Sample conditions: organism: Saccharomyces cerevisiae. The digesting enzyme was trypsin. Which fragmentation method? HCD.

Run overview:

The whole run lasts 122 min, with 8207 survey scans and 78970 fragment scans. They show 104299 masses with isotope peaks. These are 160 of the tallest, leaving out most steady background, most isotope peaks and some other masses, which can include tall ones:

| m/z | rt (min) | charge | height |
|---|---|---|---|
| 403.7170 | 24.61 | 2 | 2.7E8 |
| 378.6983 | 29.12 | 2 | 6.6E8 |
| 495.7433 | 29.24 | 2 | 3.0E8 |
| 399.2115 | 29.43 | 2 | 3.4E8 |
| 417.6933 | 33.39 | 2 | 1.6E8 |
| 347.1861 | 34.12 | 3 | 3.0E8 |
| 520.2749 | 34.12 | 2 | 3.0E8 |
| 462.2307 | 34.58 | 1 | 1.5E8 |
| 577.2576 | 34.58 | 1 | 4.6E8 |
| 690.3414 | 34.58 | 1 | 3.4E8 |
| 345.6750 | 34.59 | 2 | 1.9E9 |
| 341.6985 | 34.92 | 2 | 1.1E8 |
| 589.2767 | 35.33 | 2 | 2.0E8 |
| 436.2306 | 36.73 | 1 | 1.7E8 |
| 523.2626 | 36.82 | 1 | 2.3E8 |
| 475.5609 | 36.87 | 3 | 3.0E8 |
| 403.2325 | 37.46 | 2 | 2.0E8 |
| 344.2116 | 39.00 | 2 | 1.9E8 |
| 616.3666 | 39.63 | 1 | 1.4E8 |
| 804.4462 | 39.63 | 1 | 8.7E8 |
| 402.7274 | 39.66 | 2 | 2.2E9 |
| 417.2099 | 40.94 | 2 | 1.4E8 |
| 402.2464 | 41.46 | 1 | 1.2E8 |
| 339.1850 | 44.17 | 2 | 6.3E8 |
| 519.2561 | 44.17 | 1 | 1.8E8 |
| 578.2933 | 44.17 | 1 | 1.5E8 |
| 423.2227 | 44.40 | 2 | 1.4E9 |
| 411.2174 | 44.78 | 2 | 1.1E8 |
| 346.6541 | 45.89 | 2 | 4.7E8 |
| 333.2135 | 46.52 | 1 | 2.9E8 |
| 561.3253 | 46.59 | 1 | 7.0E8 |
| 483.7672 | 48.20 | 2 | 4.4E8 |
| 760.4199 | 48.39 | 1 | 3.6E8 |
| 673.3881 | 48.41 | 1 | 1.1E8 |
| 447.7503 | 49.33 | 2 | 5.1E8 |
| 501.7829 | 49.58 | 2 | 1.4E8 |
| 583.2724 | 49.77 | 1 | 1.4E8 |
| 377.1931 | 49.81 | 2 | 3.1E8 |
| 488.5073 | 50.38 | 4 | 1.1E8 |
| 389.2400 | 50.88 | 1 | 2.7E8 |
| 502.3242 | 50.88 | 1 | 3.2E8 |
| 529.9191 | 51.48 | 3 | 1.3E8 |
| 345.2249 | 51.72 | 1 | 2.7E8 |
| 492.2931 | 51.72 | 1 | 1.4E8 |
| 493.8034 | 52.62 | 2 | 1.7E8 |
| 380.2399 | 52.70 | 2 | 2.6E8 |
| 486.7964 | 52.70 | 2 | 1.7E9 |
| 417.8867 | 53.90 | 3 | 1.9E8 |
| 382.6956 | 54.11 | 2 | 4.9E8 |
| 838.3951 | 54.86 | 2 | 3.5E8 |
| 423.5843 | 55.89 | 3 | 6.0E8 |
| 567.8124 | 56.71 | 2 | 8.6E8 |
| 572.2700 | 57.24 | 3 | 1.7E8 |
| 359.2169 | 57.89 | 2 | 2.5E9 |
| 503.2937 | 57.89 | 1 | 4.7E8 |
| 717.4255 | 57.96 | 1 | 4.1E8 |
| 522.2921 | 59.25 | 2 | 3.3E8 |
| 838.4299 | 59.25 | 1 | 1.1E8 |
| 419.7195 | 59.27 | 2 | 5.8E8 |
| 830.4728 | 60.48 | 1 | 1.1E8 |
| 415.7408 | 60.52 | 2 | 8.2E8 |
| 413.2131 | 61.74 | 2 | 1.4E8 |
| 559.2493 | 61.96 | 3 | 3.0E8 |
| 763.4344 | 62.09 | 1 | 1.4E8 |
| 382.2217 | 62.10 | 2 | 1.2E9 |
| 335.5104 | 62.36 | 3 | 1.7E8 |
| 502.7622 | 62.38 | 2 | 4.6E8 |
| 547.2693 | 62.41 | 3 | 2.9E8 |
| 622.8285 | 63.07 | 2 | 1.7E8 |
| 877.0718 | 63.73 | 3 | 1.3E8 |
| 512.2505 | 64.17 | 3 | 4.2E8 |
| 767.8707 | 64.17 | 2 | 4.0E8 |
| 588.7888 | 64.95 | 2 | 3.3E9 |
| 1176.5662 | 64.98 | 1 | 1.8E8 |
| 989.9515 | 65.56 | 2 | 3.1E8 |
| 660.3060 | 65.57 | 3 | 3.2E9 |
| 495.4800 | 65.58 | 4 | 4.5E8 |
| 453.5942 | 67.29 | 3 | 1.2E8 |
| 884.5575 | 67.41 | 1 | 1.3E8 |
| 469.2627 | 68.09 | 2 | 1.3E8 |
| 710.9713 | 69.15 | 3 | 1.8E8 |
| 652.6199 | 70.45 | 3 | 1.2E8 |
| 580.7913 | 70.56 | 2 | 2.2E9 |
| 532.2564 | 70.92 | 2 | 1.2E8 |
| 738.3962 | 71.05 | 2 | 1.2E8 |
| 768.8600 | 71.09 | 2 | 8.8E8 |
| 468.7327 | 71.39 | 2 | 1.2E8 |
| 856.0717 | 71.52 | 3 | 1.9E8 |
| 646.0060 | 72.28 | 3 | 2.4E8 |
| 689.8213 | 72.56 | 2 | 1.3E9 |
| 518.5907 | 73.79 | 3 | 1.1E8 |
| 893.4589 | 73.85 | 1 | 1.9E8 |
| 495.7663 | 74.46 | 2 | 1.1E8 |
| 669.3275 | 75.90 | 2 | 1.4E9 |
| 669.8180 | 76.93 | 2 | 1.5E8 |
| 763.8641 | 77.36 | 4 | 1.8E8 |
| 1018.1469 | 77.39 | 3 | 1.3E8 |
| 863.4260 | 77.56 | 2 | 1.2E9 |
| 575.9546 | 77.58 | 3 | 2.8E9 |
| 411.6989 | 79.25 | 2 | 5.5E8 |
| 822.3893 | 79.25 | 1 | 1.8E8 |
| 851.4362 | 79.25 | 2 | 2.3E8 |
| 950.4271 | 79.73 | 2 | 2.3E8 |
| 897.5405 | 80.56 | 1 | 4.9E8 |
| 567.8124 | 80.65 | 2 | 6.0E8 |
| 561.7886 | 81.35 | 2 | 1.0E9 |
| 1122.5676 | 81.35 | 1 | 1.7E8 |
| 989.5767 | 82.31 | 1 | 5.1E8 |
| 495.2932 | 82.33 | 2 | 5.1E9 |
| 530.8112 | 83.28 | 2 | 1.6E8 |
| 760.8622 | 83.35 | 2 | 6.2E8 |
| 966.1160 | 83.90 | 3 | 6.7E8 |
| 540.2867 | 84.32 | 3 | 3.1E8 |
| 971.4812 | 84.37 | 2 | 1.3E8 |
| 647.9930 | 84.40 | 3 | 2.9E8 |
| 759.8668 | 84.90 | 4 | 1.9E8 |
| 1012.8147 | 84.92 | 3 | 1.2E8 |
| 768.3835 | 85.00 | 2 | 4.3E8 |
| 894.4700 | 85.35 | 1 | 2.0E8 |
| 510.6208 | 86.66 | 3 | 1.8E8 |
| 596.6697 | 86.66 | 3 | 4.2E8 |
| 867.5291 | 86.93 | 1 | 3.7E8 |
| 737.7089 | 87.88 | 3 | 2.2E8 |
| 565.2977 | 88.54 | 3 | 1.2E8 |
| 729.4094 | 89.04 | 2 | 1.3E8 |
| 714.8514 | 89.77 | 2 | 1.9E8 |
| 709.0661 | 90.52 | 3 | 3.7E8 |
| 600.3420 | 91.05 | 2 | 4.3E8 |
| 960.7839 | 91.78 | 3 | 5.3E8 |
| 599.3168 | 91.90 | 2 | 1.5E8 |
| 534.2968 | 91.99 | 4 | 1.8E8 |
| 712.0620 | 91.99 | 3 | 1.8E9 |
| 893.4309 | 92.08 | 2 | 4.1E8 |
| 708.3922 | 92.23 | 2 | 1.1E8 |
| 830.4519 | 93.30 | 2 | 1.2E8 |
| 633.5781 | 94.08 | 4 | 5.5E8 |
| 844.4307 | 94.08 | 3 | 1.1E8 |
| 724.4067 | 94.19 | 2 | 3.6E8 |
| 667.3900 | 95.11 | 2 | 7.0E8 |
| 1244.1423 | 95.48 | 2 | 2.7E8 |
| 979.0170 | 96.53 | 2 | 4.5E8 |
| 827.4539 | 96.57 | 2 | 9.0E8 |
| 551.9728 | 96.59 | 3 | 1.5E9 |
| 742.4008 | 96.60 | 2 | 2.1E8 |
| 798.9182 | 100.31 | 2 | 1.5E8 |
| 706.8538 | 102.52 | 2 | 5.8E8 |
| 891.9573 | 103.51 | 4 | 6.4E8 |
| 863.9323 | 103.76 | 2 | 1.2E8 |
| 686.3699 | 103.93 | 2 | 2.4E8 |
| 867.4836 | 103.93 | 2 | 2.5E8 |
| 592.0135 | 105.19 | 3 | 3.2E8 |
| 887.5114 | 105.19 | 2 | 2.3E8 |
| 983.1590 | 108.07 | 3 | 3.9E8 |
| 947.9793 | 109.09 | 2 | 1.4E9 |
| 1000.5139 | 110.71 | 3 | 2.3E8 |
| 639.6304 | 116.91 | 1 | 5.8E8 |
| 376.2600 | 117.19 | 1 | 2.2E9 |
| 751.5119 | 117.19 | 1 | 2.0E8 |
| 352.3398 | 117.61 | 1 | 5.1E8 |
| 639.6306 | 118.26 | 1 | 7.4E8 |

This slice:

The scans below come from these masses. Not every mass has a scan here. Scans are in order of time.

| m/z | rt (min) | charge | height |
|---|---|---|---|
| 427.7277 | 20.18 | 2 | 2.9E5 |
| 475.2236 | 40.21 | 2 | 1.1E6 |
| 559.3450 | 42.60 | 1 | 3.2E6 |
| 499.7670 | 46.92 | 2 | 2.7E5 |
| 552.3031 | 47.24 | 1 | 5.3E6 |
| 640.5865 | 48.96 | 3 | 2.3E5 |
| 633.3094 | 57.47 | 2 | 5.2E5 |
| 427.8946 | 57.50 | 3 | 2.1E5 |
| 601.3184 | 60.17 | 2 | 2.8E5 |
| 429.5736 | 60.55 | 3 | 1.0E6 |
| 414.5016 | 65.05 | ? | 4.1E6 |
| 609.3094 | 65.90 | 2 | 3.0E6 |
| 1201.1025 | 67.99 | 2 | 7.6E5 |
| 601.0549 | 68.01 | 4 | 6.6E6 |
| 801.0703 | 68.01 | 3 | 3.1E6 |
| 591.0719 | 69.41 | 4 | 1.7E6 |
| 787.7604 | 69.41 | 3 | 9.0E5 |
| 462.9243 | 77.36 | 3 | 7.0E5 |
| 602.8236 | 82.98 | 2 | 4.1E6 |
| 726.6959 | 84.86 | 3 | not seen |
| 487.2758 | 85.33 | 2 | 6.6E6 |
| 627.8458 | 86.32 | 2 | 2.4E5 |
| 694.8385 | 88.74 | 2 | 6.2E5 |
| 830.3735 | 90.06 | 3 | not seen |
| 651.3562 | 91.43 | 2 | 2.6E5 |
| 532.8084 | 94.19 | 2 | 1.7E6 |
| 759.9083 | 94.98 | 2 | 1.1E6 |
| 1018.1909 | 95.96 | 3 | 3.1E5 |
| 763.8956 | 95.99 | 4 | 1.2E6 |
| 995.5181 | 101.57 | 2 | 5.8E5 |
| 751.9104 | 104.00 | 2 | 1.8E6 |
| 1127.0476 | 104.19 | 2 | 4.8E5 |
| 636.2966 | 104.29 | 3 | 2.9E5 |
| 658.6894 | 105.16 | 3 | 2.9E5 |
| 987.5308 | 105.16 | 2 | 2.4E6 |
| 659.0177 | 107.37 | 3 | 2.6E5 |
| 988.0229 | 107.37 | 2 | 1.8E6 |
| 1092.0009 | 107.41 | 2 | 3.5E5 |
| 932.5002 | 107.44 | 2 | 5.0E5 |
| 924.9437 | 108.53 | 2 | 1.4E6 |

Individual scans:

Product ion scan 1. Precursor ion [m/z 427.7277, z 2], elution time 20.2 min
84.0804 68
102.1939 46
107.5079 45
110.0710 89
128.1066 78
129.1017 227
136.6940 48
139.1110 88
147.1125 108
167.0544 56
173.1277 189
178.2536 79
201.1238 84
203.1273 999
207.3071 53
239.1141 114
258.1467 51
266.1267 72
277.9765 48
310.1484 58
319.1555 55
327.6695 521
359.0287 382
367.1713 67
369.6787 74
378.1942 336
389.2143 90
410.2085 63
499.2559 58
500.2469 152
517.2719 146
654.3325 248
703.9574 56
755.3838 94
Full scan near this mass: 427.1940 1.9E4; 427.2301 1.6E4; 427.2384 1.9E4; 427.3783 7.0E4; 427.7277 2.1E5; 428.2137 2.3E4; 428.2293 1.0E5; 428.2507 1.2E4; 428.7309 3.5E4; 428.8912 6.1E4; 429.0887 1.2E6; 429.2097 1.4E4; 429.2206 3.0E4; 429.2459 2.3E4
Assigned peaks:
| m/z | ion |
|---|---|
| 327.6695 | y5^2 |
| 378.1942 | y6^2 |
| 654.3325 | y5 |
| 129.1017 | y1-18 |
| 173.1277 | a2 |
| 500.2469 | y4-17 |
| 517.2719 | y4 |
| 239.1141 | internal TH |
| 147.1125 | y1 |
| 755.3838 | y6 |
| 389.2143 | y3 |
| 110.0710 | H immonium |
| 201.1238 | b2 |
| 369.6787 | y6-17^2 |
| 266.1267 | internal HQ |
| 84.0804 | K-17 immonium |
| 367.1713 | internal THQ |
| 319.1555 | y5-17^2 |
| 258.1467 | y2-17 |
Top candidate: VTHQNQK
Chance of being right: 99%
Other possibilities: none

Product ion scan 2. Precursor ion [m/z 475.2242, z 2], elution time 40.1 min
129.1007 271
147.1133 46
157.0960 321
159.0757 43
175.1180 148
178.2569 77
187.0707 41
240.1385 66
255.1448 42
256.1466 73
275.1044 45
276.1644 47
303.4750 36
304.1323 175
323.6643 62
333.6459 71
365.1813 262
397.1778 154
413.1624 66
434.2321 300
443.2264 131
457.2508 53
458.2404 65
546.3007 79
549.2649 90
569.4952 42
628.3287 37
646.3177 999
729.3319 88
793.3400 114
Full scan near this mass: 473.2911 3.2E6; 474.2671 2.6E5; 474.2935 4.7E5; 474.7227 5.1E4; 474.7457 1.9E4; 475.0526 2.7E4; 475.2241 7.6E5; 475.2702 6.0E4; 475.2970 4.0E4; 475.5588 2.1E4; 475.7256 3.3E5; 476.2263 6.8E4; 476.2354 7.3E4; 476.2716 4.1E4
Assigned peaks:
| m/z | ion |
|---|---|
| 646.3177 | y6 |
| 157.0960 | b2 |
| 434.2321 | y4 |
| 129.1007 | a2 |
| 365.1813 | y7-64^2 |
| 304.1323 | b3 |
| 397.1778 | y7^2 |
| 175.1180 | y1 |
| 443.2264 | precursor-64^2 |
| 793.3400 | y7 |
| 549.2649 | y5 |
| 323.6643 | y6^2 |
| 276.1644 | y2 |
| 159.0757 | internal GT |
Top candidate: GVM[+15.9949]PDGTTR
Chance of being right: 99%
Other possibilities: none

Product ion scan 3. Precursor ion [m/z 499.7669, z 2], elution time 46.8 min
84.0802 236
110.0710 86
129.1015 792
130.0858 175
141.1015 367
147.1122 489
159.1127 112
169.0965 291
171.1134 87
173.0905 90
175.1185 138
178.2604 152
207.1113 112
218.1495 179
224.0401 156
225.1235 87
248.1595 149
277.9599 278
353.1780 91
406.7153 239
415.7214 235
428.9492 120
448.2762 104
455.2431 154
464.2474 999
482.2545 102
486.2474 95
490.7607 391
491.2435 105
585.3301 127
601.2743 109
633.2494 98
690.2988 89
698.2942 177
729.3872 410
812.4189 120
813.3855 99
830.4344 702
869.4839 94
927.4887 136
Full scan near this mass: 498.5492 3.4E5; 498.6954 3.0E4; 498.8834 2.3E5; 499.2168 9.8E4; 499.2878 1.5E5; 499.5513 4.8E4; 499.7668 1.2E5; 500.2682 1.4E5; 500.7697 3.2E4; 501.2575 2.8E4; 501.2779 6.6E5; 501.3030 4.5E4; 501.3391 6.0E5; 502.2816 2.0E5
Assigned peaks:
| m/z | ion |
|---|---|
| 464.2474 | y9^2 |
| 129.1015 | y1-18 |
| 830.4344 | y8 |
| 147.1122 | y1 |
| 729.3872 | y7 |
| 490.7607 | precursor-18^2 |
| 141.1015 | a2 |
| 169.0965 | b2 |
| 406.7153 | y8-18^2 |
| 84.0802 | K-17 immonium |
| 415.7214 | y8^2 |
| 130.0858 | y1-17 |
| 455.2431 | y9-18^2 |
| 248.1595 | y2 |
| 927.4887 | y9 |
| 585.3301 | y5 |
| 812.4189 | y8-18 |
| 448.2762 | y4 |
| 110.0710 | H immonium |
Top candidate: APTGSHSLTK
Chance of being right: 99%
Other possibilities: none

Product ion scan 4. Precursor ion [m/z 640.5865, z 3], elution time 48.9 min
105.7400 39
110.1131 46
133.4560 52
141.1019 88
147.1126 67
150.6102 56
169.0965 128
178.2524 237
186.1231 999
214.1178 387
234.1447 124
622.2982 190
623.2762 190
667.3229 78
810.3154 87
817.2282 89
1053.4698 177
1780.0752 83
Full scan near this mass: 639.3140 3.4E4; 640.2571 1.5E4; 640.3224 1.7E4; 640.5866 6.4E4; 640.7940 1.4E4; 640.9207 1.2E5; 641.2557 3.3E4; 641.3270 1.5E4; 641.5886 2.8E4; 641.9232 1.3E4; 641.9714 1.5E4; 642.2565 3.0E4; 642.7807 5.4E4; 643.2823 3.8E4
Assigned peaks: no ion series assigned
Top candidate: no peptide assigned

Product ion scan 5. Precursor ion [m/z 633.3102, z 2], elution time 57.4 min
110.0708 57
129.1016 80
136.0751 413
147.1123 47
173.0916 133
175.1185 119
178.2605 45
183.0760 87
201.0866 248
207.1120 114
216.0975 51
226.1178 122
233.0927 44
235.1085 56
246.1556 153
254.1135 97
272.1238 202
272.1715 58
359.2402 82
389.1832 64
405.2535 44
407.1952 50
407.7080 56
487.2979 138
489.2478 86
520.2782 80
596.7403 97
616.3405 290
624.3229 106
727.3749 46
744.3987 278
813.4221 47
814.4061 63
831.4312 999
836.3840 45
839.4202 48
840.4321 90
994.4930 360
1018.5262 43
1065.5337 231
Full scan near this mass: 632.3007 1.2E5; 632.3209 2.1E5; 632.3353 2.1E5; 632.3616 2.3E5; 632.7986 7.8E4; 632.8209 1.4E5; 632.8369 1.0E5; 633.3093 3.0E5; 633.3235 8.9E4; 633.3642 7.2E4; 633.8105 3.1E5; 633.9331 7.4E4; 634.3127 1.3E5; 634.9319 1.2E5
Assigned peaks:
| m/z | ion |
|---|---|
| 831.4312 | y7 |
| 136.0751 | Y immonium |
| 994.4930 | y8 |
| 616.3405 | y5 |
| 744.3987 | y6 |
| 201.0866 | b2 |
| 1065.5337 | y9 |
| 272.1238 | b3 |
| 246.1556 | y2 |
| 487.2979 | y4 |
| 173.0916 | a2 |
| 175.1185 | y1 |
| 207.1120 | internal AY-28 |
| 254.1135 | b3-18 |
| 183.0760 | b2-18 |
| 359.2402 | y3 |
| 814.4061 | y7-17 |
| 235.1085 | internal AY |
| 407.7080 | y7-17^2 |
| 216.0975 | internal SQ |
| 813.4221 | y7-18 |
| 727.3749 | y6-17 |
Top candidate: EAAYSQEQIAR
Chance of being right: 99%
Other possibilities: none

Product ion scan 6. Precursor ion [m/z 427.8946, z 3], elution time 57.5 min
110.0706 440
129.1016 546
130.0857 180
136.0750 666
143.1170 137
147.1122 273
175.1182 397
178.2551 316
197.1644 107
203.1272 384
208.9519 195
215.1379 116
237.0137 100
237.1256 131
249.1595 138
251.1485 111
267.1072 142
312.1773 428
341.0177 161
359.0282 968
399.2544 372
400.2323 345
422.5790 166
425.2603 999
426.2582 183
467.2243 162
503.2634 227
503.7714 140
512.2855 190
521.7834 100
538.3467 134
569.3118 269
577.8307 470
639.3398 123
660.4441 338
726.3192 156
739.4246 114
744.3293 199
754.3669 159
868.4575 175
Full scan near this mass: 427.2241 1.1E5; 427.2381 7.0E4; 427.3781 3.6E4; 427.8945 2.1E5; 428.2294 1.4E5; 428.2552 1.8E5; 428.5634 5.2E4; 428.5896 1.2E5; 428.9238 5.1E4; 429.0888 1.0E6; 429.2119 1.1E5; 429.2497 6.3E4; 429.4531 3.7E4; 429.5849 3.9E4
Assigned peaks:
| m/z | ion |
|---|---|
| 425.2603 | y3 |
| 136.0750 | Y immonium |
| 110.0706 | H immonium |
| 312.1773 | y2 |
| 175.1182 | y1 |
| 503.2634 | y8^2 |
| 744.3293 | b6 |
| 868.4575 | y7 |
| 726.3192 | b6-18 |
| 249.1595 | a2 |
| 538.3467 | y4 |
| 739.4246 | y6 |
Top candidate: YLHENSIIHR
Chance of being right: 99%
Other possibilities: none

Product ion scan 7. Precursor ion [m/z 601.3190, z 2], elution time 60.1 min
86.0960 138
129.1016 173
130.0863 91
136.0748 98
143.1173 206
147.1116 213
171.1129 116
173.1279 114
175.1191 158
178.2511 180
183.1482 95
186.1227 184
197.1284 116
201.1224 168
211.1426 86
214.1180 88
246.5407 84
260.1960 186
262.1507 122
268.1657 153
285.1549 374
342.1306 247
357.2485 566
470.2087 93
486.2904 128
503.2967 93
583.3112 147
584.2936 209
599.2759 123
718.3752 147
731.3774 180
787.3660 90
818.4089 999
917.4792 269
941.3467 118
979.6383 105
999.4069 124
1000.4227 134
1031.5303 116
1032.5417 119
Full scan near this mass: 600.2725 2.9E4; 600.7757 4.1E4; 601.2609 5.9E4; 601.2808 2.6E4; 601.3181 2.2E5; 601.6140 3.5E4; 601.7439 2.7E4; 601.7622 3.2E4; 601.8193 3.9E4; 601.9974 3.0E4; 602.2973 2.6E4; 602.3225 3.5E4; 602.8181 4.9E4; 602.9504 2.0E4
Assigned peaks:
| m/z | ion |
|---|---|
| 818.4089 | y7 |
| 285.1549 | b3 |
| 917.4792 | y8 |
| 143.1173 | a2 |
| 731.3774 | y6 |
| 175.1191 | y1 |
| 86.0960 | L/I immonium |
| 262.1507 | y2 |
| 1032.5417 | y9 M+1 |
| 1031.5303 | y9 |
| 171.1129 | b2 |
| 503.2967 | y4 |
Top candidate: GLNVSNNQISR
Chance of being right: 99%
Other possibilities: none

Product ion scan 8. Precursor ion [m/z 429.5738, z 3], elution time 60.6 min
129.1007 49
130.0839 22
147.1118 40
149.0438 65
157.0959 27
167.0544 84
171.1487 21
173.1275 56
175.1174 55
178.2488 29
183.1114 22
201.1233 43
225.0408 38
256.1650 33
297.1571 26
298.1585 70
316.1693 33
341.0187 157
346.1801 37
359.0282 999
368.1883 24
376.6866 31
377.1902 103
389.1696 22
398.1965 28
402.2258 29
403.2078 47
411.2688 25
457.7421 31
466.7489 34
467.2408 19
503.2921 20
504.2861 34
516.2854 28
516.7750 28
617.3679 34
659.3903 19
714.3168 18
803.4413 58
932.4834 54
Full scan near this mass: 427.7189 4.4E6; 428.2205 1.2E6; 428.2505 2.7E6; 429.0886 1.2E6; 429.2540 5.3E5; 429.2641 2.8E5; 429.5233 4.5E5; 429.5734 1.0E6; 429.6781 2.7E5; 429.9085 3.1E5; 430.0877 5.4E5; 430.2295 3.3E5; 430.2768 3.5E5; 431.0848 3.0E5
Assigned peaks:
| m/z | ion |
|---|---|
| 803.4413 | y7 |
| 175.1174 | y1 |
| 932.4834 | y8 |
| 129.1007 | a2 |
| 504.2861 | y4 |
| 466.7489 | y8^2 |
| 617.3679 | y5 |
| 256.1650 | b3 |
| 457.7421 | y8-18^2 |
| 402.2258 | y7^2 |
| 516.2854 | y9^2 |
| 157.0959 | b2 |
Top candidate: VGVVEGELNSKR
Chance of being right: 99%
Other possibilities: none

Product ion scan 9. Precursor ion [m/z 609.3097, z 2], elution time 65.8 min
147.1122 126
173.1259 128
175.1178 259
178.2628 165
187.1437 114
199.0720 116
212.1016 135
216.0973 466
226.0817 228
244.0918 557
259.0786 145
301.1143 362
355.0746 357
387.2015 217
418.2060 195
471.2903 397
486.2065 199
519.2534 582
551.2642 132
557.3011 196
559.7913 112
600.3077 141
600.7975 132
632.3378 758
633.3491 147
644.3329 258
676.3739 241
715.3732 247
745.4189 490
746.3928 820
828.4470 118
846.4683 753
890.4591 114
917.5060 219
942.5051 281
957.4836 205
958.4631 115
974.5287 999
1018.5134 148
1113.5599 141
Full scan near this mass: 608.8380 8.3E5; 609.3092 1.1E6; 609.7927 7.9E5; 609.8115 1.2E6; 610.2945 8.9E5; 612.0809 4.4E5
Assigned peaks:
| m/z | ion |
|---|---|
| 974.5287 | y10 |
| 632.3378 | y6 |
| 846.4683 | y8 |
| 519.2534 | y5 |
| 244.0918 | b2 |
| 745.4189 | y7 |
| 216.0973 | a2 |
| 301.1143 | b3 |
| 175.1178 | y1 |
| 226.0817 | b2-18 |
| 917.5060 | y9 |
| 418.2060 | y4 |
| 600.3077 | precursor-18^2 |
| 600.7975 | precursor-17^2 |
Top candidate: NEGATLITGGER
Chance of being right: 99%
Other possibilities: none

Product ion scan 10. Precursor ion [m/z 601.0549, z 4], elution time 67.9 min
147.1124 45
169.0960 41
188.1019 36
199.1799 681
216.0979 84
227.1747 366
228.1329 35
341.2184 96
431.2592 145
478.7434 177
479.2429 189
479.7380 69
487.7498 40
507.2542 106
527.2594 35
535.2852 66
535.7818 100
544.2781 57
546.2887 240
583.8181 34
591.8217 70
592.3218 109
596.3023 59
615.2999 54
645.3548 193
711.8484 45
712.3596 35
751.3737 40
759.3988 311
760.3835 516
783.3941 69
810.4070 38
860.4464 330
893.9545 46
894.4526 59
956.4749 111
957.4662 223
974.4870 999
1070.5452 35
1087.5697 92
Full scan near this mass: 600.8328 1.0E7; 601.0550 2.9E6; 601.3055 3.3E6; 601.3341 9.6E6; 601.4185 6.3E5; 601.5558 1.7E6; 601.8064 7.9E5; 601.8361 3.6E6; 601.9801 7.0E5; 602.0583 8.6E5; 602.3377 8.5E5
Assigned peaks:
| m/z | ion |
|---|---|
| 760.3835 | y13^2 |
| 546.2887 | y9^2 |
| 507.2542 | y13^3 |
| 783.3941 | b8 |
| 596.3023 | y16^3 |
| 894.4526 | y16^2 M+1 |
| 615.2999 | b6 |
| 893.9545 | y16^2 |
| 147.1124 | y1 |
| 711.8484 | y12^2 |
| 751.3737 | y13-18^2 |
| 712.3596 | b7 |
Top candidate: LEDSVAPAVPTETIKEDSDEKK
Chance of being right: 90%
Other possibilities: none

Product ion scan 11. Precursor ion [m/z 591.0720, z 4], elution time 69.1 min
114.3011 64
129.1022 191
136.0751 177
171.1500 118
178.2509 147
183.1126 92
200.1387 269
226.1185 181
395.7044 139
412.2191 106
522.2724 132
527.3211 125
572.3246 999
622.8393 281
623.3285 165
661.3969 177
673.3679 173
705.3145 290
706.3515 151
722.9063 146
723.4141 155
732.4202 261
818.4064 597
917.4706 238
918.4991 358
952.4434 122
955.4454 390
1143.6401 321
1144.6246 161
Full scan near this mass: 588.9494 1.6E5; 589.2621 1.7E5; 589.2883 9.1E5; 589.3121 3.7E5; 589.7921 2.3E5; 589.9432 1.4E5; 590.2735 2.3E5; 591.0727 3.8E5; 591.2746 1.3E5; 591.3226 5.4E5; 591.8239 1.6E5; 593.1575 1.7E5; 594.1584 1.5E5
Assigned peaks:
| m/z | ion |
|---|---|
| 572.3246 | y11^2 |
| 818.4064 | b8 |
| 1143.6401 | y11 |
| 705.3145 | b7 |
| 622.8393 | y12^2 |
| 732.4202 | y7 |
| 917.4706 | b9 |
| 129.1022 | y1-18 |
| 226.1185 | internal PQ |
| 136.0751 | Y immonium |
| 661.3969 | y6 |
| 673.3679 | y13^2 |
| 723.4141 | y14^2 M+1 |
| 722.9063 | y14^2 |
| 412.2191 | internal PQSV |
Top candidate: YSKPDGGIVVTTPQSVATADVKK
Chance of being right: 90%
Other possibilities: none

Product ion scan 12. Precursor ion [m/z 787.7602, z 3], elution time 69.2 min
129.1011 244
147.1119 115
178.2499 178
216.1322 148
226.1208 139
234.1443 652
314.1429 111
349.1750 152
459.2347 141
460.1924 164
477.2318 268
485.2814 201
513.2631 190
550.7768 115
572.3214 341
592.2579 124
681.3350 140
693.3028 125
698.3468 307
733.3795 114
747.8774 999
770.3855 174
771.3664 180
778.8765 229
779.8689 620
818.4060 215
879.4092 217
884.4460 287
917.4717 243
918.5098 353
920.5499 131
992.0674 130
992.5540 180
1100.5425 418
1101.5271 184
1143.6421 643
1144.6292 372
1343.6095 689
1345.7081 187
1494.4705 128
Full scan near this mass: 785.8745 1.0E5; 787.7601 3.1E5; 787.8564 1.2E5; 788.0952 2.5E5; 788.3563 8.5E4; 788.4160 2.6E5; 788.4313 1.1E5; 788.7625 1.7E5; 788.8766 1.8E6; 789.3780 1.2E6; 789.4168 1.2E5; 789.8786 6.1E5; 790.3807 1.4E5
Same neutral mass as scan 11, in a different charge state and at about the same time. Shared peaks include that scan's b8, b9, y11 and y11^2.
Assigned peaks:
| m/z | ion |
|---|---|
| 1143.6421 | y11 |
| 1100.5425 | b11-17 |
| 918.5098 | y9 |
| 572.3214 | y11^2 |
| 129.1011 | y1-18 |
| 917.4717 | b9 |
| 818.4060 | b8 |
| 1345.7081 | y13 |
| 459.2347 | b9^2 |
| 147.1119 | y1 |
| 550.7768 | b11-17^2 |
Top candidate: YSKPDGGIVVTTPQSVATADVKK
Chance of being right: 90%
Other possibilities: none

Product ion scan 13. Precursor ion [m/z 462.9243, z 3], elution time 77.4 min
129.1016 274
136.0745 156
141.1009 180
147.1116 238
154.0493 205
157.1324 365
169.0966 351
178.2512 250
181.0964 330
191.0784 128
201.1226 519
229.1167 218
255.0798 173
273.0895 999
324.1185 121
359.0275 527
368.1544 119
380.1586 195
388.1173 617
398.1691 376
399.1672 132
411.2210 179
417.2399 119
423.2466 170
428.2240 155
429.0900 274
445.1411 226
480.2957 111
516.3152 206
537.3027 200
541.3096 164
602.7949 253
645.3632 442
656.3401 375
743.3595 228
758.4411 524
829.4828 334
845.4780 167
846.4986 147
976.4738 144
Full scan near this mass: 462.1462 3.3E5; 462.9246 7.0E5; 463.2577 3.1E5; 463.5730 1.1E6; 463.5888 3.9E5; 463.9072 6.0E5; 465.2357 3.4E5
Assigned peaks:
| m/z | ion |
|---|---|
| 758.4411 | y6 |
| 645.3632 | y5 |
| 129.1016 | y1-18 |
| 147.1116 | y1 |
| 516.3152 | y4 |
| 537.3027 | y9^2 |
| 423.2466 | y7^2 |
| 845.4780 | y7 |
Top candidate: EALDLSIENVRK
Chance of being right: 95%
Other possibilities: none

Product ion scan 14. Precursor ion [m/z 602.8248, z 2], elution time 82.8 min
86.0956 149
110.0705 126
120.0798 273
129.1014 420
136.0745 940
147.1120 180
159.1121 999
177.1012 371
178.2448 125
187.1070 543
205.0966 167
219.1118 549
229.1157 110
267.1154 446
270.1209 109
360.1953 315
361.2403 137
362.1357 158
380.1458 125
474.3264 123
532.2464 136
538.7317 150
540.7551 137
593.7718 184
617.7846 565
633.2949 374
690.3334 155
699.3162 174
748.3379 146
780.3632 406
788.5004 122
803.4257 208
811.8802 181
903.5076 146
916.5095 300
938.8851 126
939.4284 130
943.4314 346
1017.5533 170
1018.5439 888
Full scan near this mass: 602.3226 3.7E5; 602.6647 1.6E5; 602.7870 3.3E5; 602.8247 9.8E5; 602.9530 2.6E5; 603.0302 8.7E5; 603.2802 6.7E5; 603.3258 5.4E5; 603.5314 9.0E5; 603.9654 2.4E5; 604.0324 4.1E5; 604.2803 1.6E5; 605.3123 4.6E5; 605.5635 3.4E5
Assigned peaks:
| m/z | ion |
|---|---|
| 159.1121 | a2 |
| 1018.5439 | y9 |
| 187.1070 | b2 |
| 129.1014 | y1-18 |
| 147.1120 | y1 |
| 86.0956 | L/I immonium |
| 903.5076 | y8 |
| 361.2403 | y3 |
| 474.3264 | y4 |
Top candidate: SVDDSNILTLK
Chance of being right: 99%
Other possibilities: none

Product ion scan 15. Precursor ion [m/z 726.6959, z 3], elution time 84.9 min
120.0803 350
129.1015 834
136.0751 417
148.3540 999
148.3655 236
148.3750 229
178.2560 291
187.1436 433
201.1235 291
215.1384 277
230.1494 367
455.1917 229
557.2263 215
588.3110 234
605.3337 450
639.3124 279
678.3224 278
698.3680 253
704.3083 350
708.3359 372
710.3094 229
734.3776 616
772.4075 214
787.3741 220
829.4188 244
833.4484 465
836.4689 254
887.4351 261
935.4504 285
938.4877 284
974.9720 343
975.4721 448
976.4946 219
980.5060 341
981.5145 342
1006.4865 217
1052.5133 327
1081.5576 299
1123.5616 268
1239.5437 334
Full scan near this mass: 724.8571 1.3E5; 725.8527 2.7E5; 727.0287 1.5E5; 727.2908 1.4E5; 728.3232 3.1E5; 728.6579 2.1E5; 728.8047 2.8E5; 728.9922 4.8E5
Assigned peaks:
| m/z | ion |
|---|---|
| 129.1015 | y1-18 |
| 734.3776 | y6 |
| 833.4484 | y7 |
| 605.3337 | y5 |
| 975.4721 | y16^2 M+1 |
| 136.0751 | Y immonium |
| 230.1494 | b2 |
| 120.0803 | F immonium |
| 974.9720 | y16^2 |
| 981.5145 | y8 M+1 |
| 980.5060 | y8 |
| 1081.5576 | y9 |
| 588.3110 | y5-17 |
| 787.3741 | b13^2 |
Top candidate: TKEYLEFDATFVESNTRK
Chance of being right: 90%
Other possibilities: none

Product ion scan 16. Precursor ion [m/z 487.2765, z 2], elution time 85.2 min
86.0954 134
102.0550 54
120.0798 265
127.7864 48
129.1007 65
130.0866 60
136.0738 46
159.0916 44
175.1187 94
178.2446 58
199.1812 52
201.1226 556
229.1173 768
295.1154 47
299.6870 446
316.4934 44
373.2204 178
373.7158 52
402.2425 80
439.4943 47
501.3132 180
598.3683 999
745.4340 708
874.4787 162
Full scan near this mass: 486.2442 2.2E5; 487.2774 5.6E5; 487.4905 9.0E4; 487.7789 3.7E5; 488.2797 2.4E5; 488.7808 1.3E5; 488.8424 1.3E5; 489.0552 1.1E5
Assigned peaks:
| m/z | ion |
|---|---|
| 598.3683 | y5 |
| 229.1173 | b2 |
| 745.4340 | y6 |
| 201.1226 | a2 |
| 299.6870 | y5^2 |
| 120.0798 | F immonium |
| 501.3132 | y4 |
| 373.2204 | y6^2 |
| 874.4787 | y7 |
| 86.0954 | L/I immonium |
| 175.1187 | y1 |
| 402.2425 | y3 |
| 102.0550 | E immonium |
Top candidate: VEFPVNIR
Chance of being right: 99%
Other possibilities: none

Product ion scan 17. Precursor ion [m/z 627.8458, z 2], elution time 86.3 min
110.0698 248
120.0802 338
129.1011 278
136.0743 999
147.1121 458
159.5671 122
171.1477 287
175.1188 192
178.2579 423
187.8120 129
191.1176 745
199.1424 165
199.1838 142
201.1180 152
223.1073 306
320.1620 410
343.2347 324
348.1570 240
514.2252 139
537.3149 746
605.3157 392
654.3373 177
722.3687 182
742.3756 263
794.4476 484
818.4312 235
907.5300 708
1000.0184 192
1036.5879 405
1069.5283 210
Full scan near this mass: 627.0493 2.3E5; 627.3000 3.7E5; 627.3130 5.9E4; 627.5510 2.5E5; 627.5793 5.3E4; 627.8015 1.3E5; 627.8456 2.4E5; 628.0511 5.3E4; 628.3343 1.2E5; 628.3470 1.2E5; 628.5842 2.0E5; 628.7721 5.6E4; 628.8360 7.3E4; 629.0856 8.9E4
Assigned peaks:
| m/z | ion |
|---|---|
| 191.1176 | a2 |
| 907.5300 | y7 |
| 794.4476 | y6 |
| 147.1121 | y1 |
| 320.1620 | a3 |
| 120.0802 | F immonium |
| 129.1011 | y1-18 |
| 348.1570 | b3 |
Top candidate: FAELFSREKK
Chance of being right: 90%
Other possibilities: none

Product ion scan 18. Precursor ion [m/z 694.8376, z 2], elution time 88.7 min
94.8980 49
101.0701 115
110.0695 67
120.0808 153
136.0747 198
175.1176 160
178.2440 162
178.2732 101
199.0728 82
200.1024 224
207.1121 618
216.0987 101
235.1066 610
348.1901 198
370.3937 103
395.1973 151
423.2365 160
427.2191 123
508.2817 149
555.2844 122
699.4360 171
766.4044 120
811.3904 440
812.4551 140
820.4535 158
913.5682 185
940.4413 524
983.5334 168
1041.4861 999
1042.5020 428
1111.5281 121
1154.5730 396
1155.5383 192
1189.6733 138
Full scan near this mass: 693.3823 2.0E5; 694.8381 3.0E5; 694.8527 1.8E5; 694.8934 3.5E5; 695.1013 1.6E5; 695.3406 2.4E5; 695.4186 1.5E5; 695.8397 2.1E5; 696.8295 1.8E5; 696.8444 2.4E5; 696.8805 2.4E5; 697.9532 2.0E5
Assigned peaks:
| m/z | ion |
|---|---|
| 1041.4861 | y9 |
| 207.1121 | a2 |
| 235.1066 | b2 |
| 940.4413 | y8 |
| 811.3904 | y7 |
| 1154.5730 | y10 |
| 348.1901 | b3 |
| 136.0747 | Y immonium |
| 175.1176 | y1 |
| 120.0808 | F immonium |
| 395.1973 | y3 |
| 508.2817 | y4 |
Top candidate: SFLTEDTSLYGR
Chance of being right: 99%
Other possibilities: none

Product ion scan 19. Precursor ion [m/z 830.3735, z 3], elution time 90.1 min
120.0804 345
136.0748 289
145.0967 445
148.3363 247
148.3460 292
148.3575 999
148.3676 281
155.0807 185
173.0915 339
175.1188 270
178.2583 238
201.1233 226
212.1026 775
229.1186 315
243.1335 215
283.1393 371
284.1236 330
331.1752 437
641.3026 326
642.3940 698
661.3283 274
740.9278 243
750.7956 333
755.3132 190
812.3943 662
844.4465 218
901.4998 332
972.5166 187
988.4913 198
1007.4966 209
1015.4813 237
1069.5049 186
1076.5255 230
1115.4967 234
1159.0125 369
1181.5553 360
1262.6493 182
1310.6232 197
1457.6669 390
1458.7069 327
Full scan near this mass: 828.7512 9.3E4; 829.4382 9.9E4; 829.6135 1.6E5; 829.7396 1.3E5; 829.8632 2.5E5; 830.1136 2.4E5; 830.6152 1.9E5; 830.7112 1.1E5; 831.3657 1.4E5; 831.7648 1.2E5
Assigned peaks:
| m/z | ion |
|---|---|
| 642.3940 | y5 |
| 145.0967 | a2 |
| 1457.6669 | y11 |
| 1159.0125 | y19^2 |
| 1181.5553 | y9 |
| 120.0804 | F immonium |
| 173.0915 | b2 |
| 136.0748 | Y immonium |
| 175.1188 | y1 |
| 1115.4967 | y18^2 |
| 844.4465 | y7 |
| 155.0807 | b2-18 |
Top candidate: TASSNDDDLIFEC[+71.0371]YSDPELKR
Chance of being right: 90%
Other possibilities: none

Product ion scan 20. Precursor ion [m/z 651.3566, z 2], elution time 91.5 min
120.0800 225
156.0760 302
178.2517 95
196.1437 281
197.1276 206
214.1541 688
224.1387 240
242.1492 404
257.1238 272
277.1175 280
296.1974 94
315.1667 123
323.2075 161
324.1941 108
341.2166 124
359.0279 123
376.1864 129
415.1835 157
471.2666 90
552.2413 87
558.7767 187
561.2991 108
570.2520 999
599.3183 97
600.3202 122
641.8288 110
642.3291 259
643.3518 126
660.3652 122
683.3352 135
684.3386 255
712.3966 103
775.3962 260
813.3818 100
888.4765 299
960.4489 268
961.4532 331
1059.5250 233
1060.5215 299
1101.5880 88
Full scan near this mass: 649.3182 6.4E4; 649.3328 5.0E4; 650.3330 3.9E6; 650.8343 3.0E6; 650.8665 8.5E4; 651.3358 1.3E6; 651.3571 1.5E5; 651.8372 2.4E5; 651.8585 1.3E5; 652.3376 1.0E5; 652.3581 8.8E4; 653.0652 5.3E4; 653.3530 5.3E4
Assigned peaks:
| m/z | ion |
|---|---|
| 888.4765 | y8 |
| 775.3962 | y7 |
| 315.1667 | b3 |
| 660.3652 | y6 |
| 561.2991 | y5 |
| 1101.5880 | y10 |
Top candidate: VTNVLDVVTEGR
Chance of being right: 90%
Other possibilities: none

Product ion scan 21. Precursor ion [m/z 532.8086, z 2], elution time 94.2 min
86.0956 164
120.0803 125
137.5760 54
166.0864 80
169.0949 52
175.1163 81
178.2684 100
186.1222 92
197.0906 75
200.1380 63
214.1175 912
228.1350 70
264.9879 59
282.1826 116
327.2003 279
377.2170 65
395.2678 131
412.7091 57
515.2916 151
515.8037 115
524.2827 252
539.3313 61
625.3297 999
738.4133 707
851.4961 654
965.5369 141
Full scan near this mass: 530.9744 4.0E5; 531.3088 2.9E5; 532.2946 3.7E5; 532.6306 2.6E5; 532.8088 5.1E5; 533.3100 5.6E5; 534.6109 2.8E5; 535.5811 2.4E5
Assigned peaks:
| m/z | ion |
|---|---|
| 625.3297 | y5 |
| 214.1175 | b2 |
| 738.4133 | y6 |
| 851.4961 | y7 |
| 327.2003 | b3 |
| 524.2827 | y4 |
| 86.0956 | L/I immonium |
| 965.5369 | y8 |
| 120.0803 | F immonium |
| 186.1222 | a2 |
| 175.1163 | y1 |
| 197.0906 | b2-17 |
| 228.1350 | internal NL |
| 377.2170 | y3 |
| 200.1380 | internal NL-28 |
Top candidate: VNLLTFTTR
Chance of being right: 99%
Other possibilities: none

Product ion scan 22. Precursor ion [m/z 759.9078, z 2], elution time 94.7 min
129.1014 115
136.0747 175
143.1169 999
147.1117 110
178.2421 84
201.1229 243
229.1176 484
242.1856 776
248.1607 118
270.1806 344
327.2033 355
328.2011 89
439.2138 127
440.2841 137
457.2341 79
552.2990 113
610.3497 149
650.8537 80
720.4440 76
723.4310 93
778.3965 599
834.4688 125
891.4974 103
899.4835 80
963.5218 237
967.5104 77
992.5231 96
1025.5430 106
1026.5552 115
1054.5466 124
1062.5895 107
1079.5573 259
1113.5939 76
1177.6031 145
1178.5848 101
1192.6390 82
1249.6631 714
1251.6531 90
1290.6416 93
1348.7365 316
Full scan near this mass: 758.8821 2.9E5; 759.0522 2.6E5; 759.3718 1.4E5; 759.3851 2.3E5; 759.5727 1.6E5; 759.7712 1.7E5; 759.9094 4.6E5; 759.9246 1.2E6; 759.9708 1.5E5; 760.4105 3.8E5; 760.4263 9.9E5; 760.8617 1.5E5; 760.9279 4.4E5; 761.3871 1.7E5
Assigned peaks:
| m/z | ion |
|---|---|
| 229.1176 | b2 |
| 201.1229 | a2 |
| 963.5218 | y8 |
| 1177.6031 | y10 |
| 439.2138 | b4-18 |
| 834.4688 | y7 |
| 248.1607 | y2 |
| 129.1014 | y1-18 |
| 147.1117 | y1 |
| 1062.5895 | y9 |
| 457.2341 | b4 |
| 720.4440 | y6 |
Top candidate: VELDVENLM[+15.9949]IVTK
Chance of being right: 99%
Other possibilities: none

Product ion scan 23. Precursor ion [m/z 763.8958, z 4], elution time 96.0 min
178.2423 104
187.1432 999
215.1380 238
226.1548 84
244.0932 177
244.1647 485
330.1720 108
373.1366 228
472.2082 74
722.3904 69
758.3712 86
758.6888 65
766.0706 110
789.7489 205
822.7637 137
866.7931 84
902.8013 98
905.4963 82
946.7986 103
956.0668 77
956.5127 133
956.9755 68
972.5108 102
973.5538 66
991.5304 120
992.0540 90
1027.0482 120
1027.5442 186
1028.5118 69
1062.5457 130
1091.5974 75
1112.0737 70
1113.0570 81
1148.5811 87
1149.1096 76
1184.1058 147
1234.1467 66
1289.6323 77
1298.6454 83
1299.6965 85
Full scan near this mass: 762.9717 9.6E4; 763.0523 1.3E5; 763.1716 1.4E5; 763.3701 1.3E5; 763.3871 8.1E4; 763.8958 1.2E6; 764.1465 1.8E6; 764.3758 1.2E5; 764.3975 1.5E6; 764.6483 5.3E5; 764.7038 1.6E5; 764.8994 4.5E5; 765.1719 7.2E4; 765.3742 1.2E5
Assigned peaks:
| m/z | ion |
|---|---|
| 187.1432 | a2 |
| 244.1647 | y2 |
| 215.1380 | b2 |
| 373.1366 | internal DQE |
| 789.7489 | y22^3 |
| 1027.5442 | y19^2 M+1 |
| 244.0932 | internal DQ |
| 1184.1058 | y22^2 |
| 822.7637 | y23^3 |
| 956.5127 | y8-17 |
| 991.5304 | y18^2 |
| 1027.0482 | y19^2 |
| 766.0706 | y21^3 |
| 330.1720 | b3 |
| 946.7986 | y26^3 |
| 1148.5811 | y21^2 |
| 226.1548 | y2-18 |
| 905.4963 | y16^2 |
| 973.5538 | y8 |
Top candidate: TIDQEVADQAATHIASVSELDRPVYVPK
Chance of being right: 90%
Other possibilities: none

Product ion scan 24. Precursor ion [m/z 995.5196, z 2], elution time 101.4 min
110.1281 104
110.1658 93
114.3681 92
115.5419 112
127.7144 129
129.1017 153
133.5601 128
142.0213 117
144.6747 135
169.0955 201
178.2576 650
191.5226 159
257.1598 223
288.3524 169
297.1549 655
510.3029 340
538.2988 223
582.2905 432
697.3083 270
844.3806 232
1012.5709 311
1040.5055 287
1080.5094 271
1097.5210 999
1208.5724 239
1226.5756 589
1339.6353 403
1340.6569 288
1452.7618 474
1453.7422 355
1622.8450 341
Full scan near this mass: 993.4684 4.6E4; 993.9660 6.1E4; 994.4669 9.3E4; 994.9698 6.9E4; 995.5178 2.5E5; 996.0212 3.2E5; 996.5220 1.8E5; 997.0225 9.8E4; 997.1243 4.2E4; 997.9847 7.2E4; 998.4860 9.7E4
Assigned peaks:
| m/z | ion |
|---|---|
| 1097.5210 | y10 |
| 297.1549 | internal PAQ |
| 1226.5756 | y11 |
| 1452.7618 | y13 |
| 582.2905 | y5 |
| 1339.6353 | y12 |
| 1622.8450 | y15 |
| 510.3029 | a6 |
| 1040.5055 | y9 |
| 1080.5094 | y10-17 |
| 697.3083 | y6 |
| 1208.5724 | y11-18 |
| 844.3806 | y7 |
| 538.2988 | b6 |
| 169.0955 | b2 |
| 129.1017 | y1-18 |
Top candidate: APAQGLLLEGPVFDGYNTK
Chance of being right: 98%
Other possibilities: none

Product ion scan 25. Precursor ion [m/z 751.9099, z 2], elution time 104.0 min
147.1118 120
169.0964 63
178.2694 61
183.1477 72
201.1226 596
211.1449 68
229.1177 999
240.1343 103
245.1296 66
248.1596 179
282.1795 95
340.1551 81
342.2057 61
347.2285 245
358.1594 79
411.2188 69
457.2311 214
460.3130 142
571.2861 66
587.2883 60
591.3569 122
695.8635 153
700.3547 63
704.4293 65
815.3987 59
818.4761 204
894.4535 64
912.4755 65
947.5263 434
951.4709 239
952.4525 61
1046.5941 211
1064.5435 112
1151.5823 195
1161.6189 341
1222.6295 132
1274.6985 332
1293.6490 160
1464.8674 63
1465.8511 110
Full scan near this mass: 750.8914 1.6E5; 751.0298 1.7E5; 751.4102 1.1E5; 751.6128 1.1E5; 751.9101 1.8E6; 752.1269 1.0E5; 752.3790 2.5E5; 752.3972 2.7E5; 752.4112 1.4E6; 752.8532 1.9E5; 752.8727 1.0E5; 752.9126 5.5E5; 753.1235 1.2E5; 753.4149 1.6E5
Relative to scan 22, this peptide measures about 16.00 Da lighter. The peaks in common include that scan's b2, b4, y1 and y2. Moved by the same mass: that scan's y7 to 818.4761, y8 to 947.5263, y9 to 1046.5941, y10 to 1161.6189.
Assigned peaks:
| m/z | ion |
|---|---|
| 229.1177 | b2 |
| 201.1226 | a2 |
| 947.5263 | y8 |
| 1161.6189 | y10 |
| 1274.6985 | y11 |
| 347.2285 | y3 |
| 457.2311 | b4 |
| 1046.5941 | y9 |
| 818.4761 | y7 |
| 248.1596 | y2 |
| 460.3130 | y4 |
| 591.3569 | y5 |
| 147.1118 | y1 |
| 358.1594 | internal ELD |
| 245.1296 | internal LM |
| 704.4293 | y6 |
| 912.4755 | b8 |
| 894.4535 | b8-18 |
| 342.2057 | b3 |
Top candidate: VELDVENLMIVTK
Chance of being right: 99%
Other possibilities: none

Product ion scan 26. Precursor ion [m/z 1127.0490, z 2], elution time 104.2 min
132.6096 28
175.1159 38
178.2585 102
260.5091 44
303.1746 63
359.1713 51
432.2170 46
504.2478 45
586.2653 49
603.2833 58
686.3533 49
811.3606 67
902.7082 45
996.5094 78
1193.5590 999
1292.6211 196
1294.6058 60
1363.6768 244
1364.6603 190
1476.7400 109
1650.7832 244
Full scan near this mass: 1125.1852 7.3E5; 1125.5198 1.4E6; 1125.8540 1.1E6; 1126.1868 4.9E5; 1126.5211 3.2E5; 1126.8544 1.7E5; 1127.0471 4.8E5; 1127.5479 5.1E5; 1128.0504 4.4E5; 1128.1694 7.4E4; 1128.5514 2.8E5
Assigned peaks:
| m/z | ion |
|---|---|
| 1193.5590 | y9 |
| 1650.7832 | y13 |
| 1363.6768 | y11 |
| 1292.6211 | y10 |
| 1476.7400 | y12 |
| 811.3606 | y6 |
| 303.1746 | y2 |
| 603.2833 | b6 |
| 359.1713 | internal C[+71.0371]LA |
| 432.2170 | y3 |
| 175.1159 | y1 |
Top candidate: SSITDVC[+71.0371]LAVPVWYSEEQR
Chance of being right: 90%
Other possibilities: none

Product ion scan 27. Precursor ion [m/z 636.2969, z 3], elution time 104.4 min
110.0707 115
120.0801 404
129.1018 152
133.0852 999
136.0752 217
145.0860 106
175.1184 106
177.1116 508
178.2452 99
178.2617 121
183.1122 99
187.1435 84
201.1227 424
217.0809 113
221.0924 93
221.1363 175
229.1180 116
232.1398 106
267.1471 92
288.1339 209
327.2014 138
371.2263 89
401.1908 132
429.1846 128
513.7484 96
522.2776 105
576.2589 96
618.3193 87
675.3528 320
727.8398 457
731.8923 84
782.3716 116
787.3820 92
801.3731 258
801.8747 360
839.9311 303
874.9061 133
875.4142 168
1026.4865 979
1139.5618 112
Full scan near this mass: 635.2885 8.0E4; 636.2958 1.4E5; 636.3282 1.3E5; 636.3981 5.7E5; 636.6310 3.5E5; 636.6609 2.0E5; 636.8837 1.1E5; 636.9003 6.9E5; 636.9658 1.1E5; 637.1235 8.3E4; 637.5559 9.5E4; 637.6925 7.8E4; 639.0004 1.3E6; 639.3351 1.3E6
Assigned peaks:
| m/z | ion |
|---|---|
| 1026.4865 | y8 |
| 727.8398 | y12^2 |
| 120.0801 | F immonium |
| 801.8747 | y13^2 M+1 |
| 801.3731 | y13^2 |
| 136.0752 | Y immonium |
| 288.1339 | b3-18 |
| 875.4142 | y14^2 M+1 |
| 874.9061 | y14^2 |
| 782.3716 | y6 |
| 110.0707 | H immonium |
| 175.1184 | y1 |
| 513.7484 | y8^2 |
Top candidate: GTFFGSFHPFIEYSDR
Chance of being right: 90%
Other possibilities: none

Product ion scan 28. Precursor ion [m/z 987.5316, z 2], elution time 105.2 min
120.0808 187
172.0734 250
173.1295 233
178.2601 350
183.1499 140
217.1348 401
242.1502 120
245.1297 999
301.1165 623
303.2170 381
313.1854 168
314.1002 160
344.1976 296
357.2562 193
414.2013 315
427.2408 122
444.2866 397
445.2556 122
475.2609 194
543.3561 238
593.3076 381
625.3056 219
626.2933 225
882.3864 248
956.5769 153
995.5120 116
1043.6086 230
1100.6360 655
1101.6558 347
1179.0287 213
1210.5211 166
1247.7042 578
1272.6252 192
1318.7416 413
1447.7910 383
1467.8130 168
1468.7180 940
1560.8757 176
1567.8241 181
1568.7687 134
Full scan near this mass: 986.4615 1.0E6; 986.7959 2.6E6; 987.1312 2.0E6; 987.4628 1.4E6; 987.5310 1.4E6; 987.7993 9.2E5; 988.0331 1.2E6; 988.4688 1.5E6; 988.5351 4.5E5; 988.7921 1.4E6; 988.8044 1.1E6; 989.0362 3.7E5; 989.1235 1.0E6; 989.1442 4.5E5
Assigned peaks:
| m/z | ion |
|---|---|
| 1100.6360 | y12 |
| 301.1165 | b3 |
| 1247.7042 | y13 |
| 1318.7416 | y14 |
| 444.2866 | y4 |
| 1447.7910 | y15 |
| 414.2013 | b4 |
| 172.0734 | b2 |
| 543.3561 | y5 |
| 1043.6086 | y11 |
| 357.2562 | y3 |
| 120.0808 | F immonium |
| 1560.8757 | y16 |
| 956.5769 | y10 |
Top candidate: NGELLEAFGSGTAAIVSPIK
Chance of being right: 99%
Other possibilities: none

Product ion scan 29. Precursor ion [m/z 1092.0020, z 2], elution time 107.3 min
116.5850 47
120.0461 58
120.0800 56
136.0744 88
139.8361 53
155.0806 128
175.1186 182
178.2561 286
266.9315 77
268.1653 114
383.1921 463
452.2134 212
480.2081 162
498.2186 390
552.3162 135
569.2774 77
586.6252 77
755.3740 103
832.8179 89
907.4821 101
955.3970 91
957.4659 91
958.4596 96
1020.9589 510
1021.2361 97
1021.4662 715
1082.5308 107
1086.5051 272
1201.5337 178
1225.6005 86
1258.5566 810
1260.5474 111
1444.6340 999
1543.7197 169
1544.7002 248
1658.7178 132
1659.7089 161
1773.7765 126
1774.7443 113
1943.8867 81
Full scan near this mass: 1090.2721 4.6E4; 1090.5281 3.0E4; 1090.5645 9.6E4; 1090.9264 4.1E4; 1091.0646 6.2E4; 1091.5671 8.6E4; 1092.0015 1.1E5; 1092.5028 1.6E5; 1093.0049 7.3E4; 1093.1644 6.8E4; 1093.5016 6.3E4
Assigned peaks:
| m/z | ion |
|---|---|
| 1444.6340 | y11 |
| 1258.5566 | y10 |
| 1021.4662 | y17^2 M+1 |
| 1020.9589 | y17^2 |
| 383.1921 | internal PGLD |
| 498.2186 | internal PGLDD |
| 1086.5051 | y8 |
| 175.1186 | y1 |
| 1201.5337 | y9 |
| 1543.7197 | y12 |
| 1659.7089 | y13 M+1 |
| 552.3162 | y4 |
| 1658.7178 | y13 |
| 155.0806 | internal PG |
| 1773.7765 | y14 |
| 268.1653 | internal PGL |
| 957.4659 | y7 |
| 136.0744 | Y immonium |
| 1943.8867 | y16 |
| 120.0800 | F immonium |
Top candidate: AAPGLDDVWGDEFEELYTR
Chance of being right: 99%
Other possibilities: none

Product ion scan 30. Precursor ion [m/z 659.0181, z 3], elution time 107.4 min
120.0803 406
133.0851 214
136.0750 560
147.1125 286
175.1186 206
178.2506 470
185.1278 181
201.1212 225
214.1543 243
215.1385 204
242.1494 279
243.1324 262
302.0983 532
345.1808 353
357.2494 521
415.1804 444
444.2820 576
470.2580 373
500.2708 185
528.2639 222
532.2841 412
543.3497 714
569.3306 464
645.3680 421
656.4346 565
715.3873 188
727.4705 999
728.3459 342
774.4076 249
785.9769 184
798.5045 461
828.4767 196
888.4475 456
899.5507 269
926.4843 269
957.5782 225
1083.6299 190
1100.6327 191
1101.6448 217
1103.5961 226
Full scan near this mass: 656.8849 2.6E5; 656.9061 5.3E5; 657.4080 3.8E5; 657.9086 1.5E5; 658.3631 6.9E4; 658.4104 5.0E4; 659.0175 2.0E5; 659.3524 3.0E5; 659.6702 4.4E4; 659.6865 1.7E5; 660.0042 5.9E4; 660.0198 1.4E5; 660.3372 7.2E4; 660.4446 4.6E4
Relative to scan 28, this peptide measures about 0.98 Da heavier. The peaks in common include scan 28's y3, y4, y5 and y12. Shifted by that mass: that scan's b3 to 302.0983, b4 to 415.1804.
Assigned peaks:
| m/z | ion |
|---|---|
| 727.4705 | y7 |
| 543.3497 | y5 |
| 444.2820 | y4 |
| 656.4346 | y6 |
| 302.0983 | b3 |
| 357.2494 | y3 |
| 798.5045 | y8 |
| 415.1804 | b4 |
| 120.0803 | F immonium |
| 728.3459 | b7 |
| 147.1125 | y1 |
| 899.5507 | y9 |
| 243.1324 | internal EL |
| 528.2639 | b5 |
| 1101.6448 | y12 M+1 |
| 215.1385 | internal EL-28 |
| 828.4767 | y17-18^2 |
| 1100.6327 | y12 |
| 715.3873 | y15-18^2 |
| 500.2708 | a5 |
| 185.1278 | internal AI |
Top candidate: N[+0.9840]GELLEAFGSGTAAIVSPIK
Chance of being right: 95%
Other possibilities: none

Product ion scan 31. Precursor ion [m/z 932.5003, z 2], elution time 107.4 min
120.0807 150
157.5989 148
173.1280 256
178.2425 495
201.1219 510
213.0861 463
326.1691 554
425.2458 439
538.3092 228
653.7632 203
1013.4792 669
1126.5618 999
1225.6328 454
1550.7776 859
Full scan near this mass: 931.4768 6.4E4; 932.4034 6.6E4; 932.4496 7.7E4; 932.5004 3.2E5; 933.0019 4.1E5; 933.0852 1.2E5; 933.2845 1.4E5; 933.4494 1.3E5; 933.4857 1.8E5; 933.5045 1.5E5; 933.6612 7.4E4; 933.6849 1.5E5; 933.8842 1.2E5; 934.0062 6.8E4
Assigned peaks:
| m/z | ion |
|---|---|
| 1126.5618 | y10 |
| 1550.7776 | y14 |
| 1013.4792 | y9 |
| 326.1691 | internal IPD |
| 201.1219 | b2 |
| 213.0861 | internal PD |
| 1225.6328 | y11 |
| 173.1280 | a2 |
| 120.0807 | F immonium |
Top candidate: SIIPDIVIFSDTSELSK
Chance of being right: 90%
Other possibilities: none

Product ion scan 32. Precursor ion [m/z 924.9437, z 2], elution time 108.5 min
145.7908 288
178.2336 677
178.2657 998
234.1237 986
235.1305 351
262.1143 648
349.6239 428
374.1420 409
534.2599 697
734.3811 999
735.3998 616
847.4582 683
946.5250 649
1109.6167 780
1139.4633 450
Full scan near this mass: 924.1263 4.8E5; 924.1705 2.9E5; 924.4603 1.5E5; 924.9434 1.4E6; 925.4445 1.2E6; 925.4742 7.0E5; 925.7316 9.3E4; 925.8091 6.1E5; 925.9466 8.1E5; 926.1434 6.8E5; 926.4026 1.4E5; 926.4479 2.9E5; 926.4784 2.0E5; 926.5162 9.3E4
Assigned peaks:
| m/z | ion |
|---|---|
| 734.3811 | y6 |
| 234.1237 | a2 |
| 534.2599 | y4 |
| 847.4582 | y7 |
| 946.5250 | y8 |
| 262.1143 | b2 |
Top candidate: NFESDFYVLSINWSK
Chance of being right: 90%
Other possibilities: none

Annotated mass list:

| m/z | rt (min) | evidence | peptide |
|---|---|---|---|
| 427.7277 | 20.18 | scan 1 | VTHQNQK |
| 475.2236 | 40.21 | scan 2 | GVM[+15.9949]PDGTTR |
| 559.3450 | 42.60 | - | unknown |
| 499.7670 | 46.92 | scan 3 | APTGSHSLTK |
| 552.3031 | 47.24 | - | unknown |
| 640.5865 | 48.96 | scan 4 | unknown |
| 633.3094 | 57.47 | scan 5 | EAAYSQEQIAR |
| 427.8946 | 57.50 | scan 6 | YLHENSIIHR |
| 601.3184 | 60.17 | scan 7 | GLNVSNNQISR |
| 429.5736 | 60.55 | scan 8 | VGVVEGELNSKR |
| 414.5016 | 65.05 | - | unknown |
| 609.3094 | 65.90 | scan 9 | NEGATLITGGER |
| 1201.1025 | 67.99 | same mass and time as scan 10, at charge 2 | LEDSVAPAVPTETIKEDSDEKK |
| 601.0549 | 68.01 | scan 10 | LEDSVAPAVPTETIKEDSDEKK |
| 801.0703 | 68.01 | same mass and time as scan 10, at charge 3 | LEDSVAPAVPTETIKEDSDEKK |
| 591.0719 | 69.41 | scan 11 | YSKPDGGIVVTTPQSVATADVKK |
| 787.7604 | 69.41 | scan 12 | YSKPDGGIVVTTPQSVATADVKK |
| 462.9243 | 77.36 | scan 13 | EALDLSIENVRK |
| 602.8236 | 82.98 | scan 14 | SVDDSNILTLK |
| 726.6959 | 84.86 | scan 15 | TKEYLEFDATFVESNTRK |
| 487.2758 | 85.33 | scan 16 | VEFPVNIR |
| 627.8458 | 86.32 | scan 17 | FAELFSREKK |
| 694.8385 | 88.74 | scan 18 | SFLTEDTSLYGR |
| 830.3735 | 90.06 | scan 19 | TASSNDDDLIFEC[+71.0371]YSDPELKR |
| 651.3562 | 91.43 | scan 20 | VTNVLDVVTEGR |
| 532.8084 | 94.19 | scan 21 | VNLLTFTTR |
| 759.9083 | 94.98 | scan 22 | VELDVENLM[+15.9949]IVTK |
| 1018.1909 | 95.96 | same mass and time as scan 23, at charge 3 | TIDQEVADQAATHIASVSELDRPVYVPK |
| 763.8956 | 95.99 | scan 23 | TIDQEVADQAATHIASVSELDRPVYVPK |
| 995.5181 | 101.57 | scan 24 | APAQGLLLEGPVFDGYNTK |
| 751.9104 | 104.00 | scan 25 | VELDVENLMIVTK |
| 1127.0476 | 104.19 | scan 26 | SSITDVC[+71.0371]LAVPVWYSEEQR |
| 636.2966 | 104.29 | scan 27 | GTFFGSFHPFIEYSDR |
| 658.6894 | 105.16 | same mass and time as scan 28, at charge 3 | NGELLEAFGSGTAAIVSPIK |
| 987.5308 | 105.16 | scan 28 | NGELLEAFGSGTAAIVSPIK |
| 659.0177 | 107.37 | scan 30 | N[+0.9840]GELLEAFGSGTAAIVSPIK |
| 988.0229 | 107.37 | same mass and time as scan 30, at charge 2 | N[+0.9840]GELLEAFGSGTAAIVSPIK |
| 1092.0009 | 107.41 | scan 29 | AAPGLDDVWGDEFEELYTR |
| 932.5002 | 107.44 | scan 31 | SIIPDIVIFSDTSELSK |
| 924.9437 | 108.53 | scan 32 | NFESDFYVLSINWSK |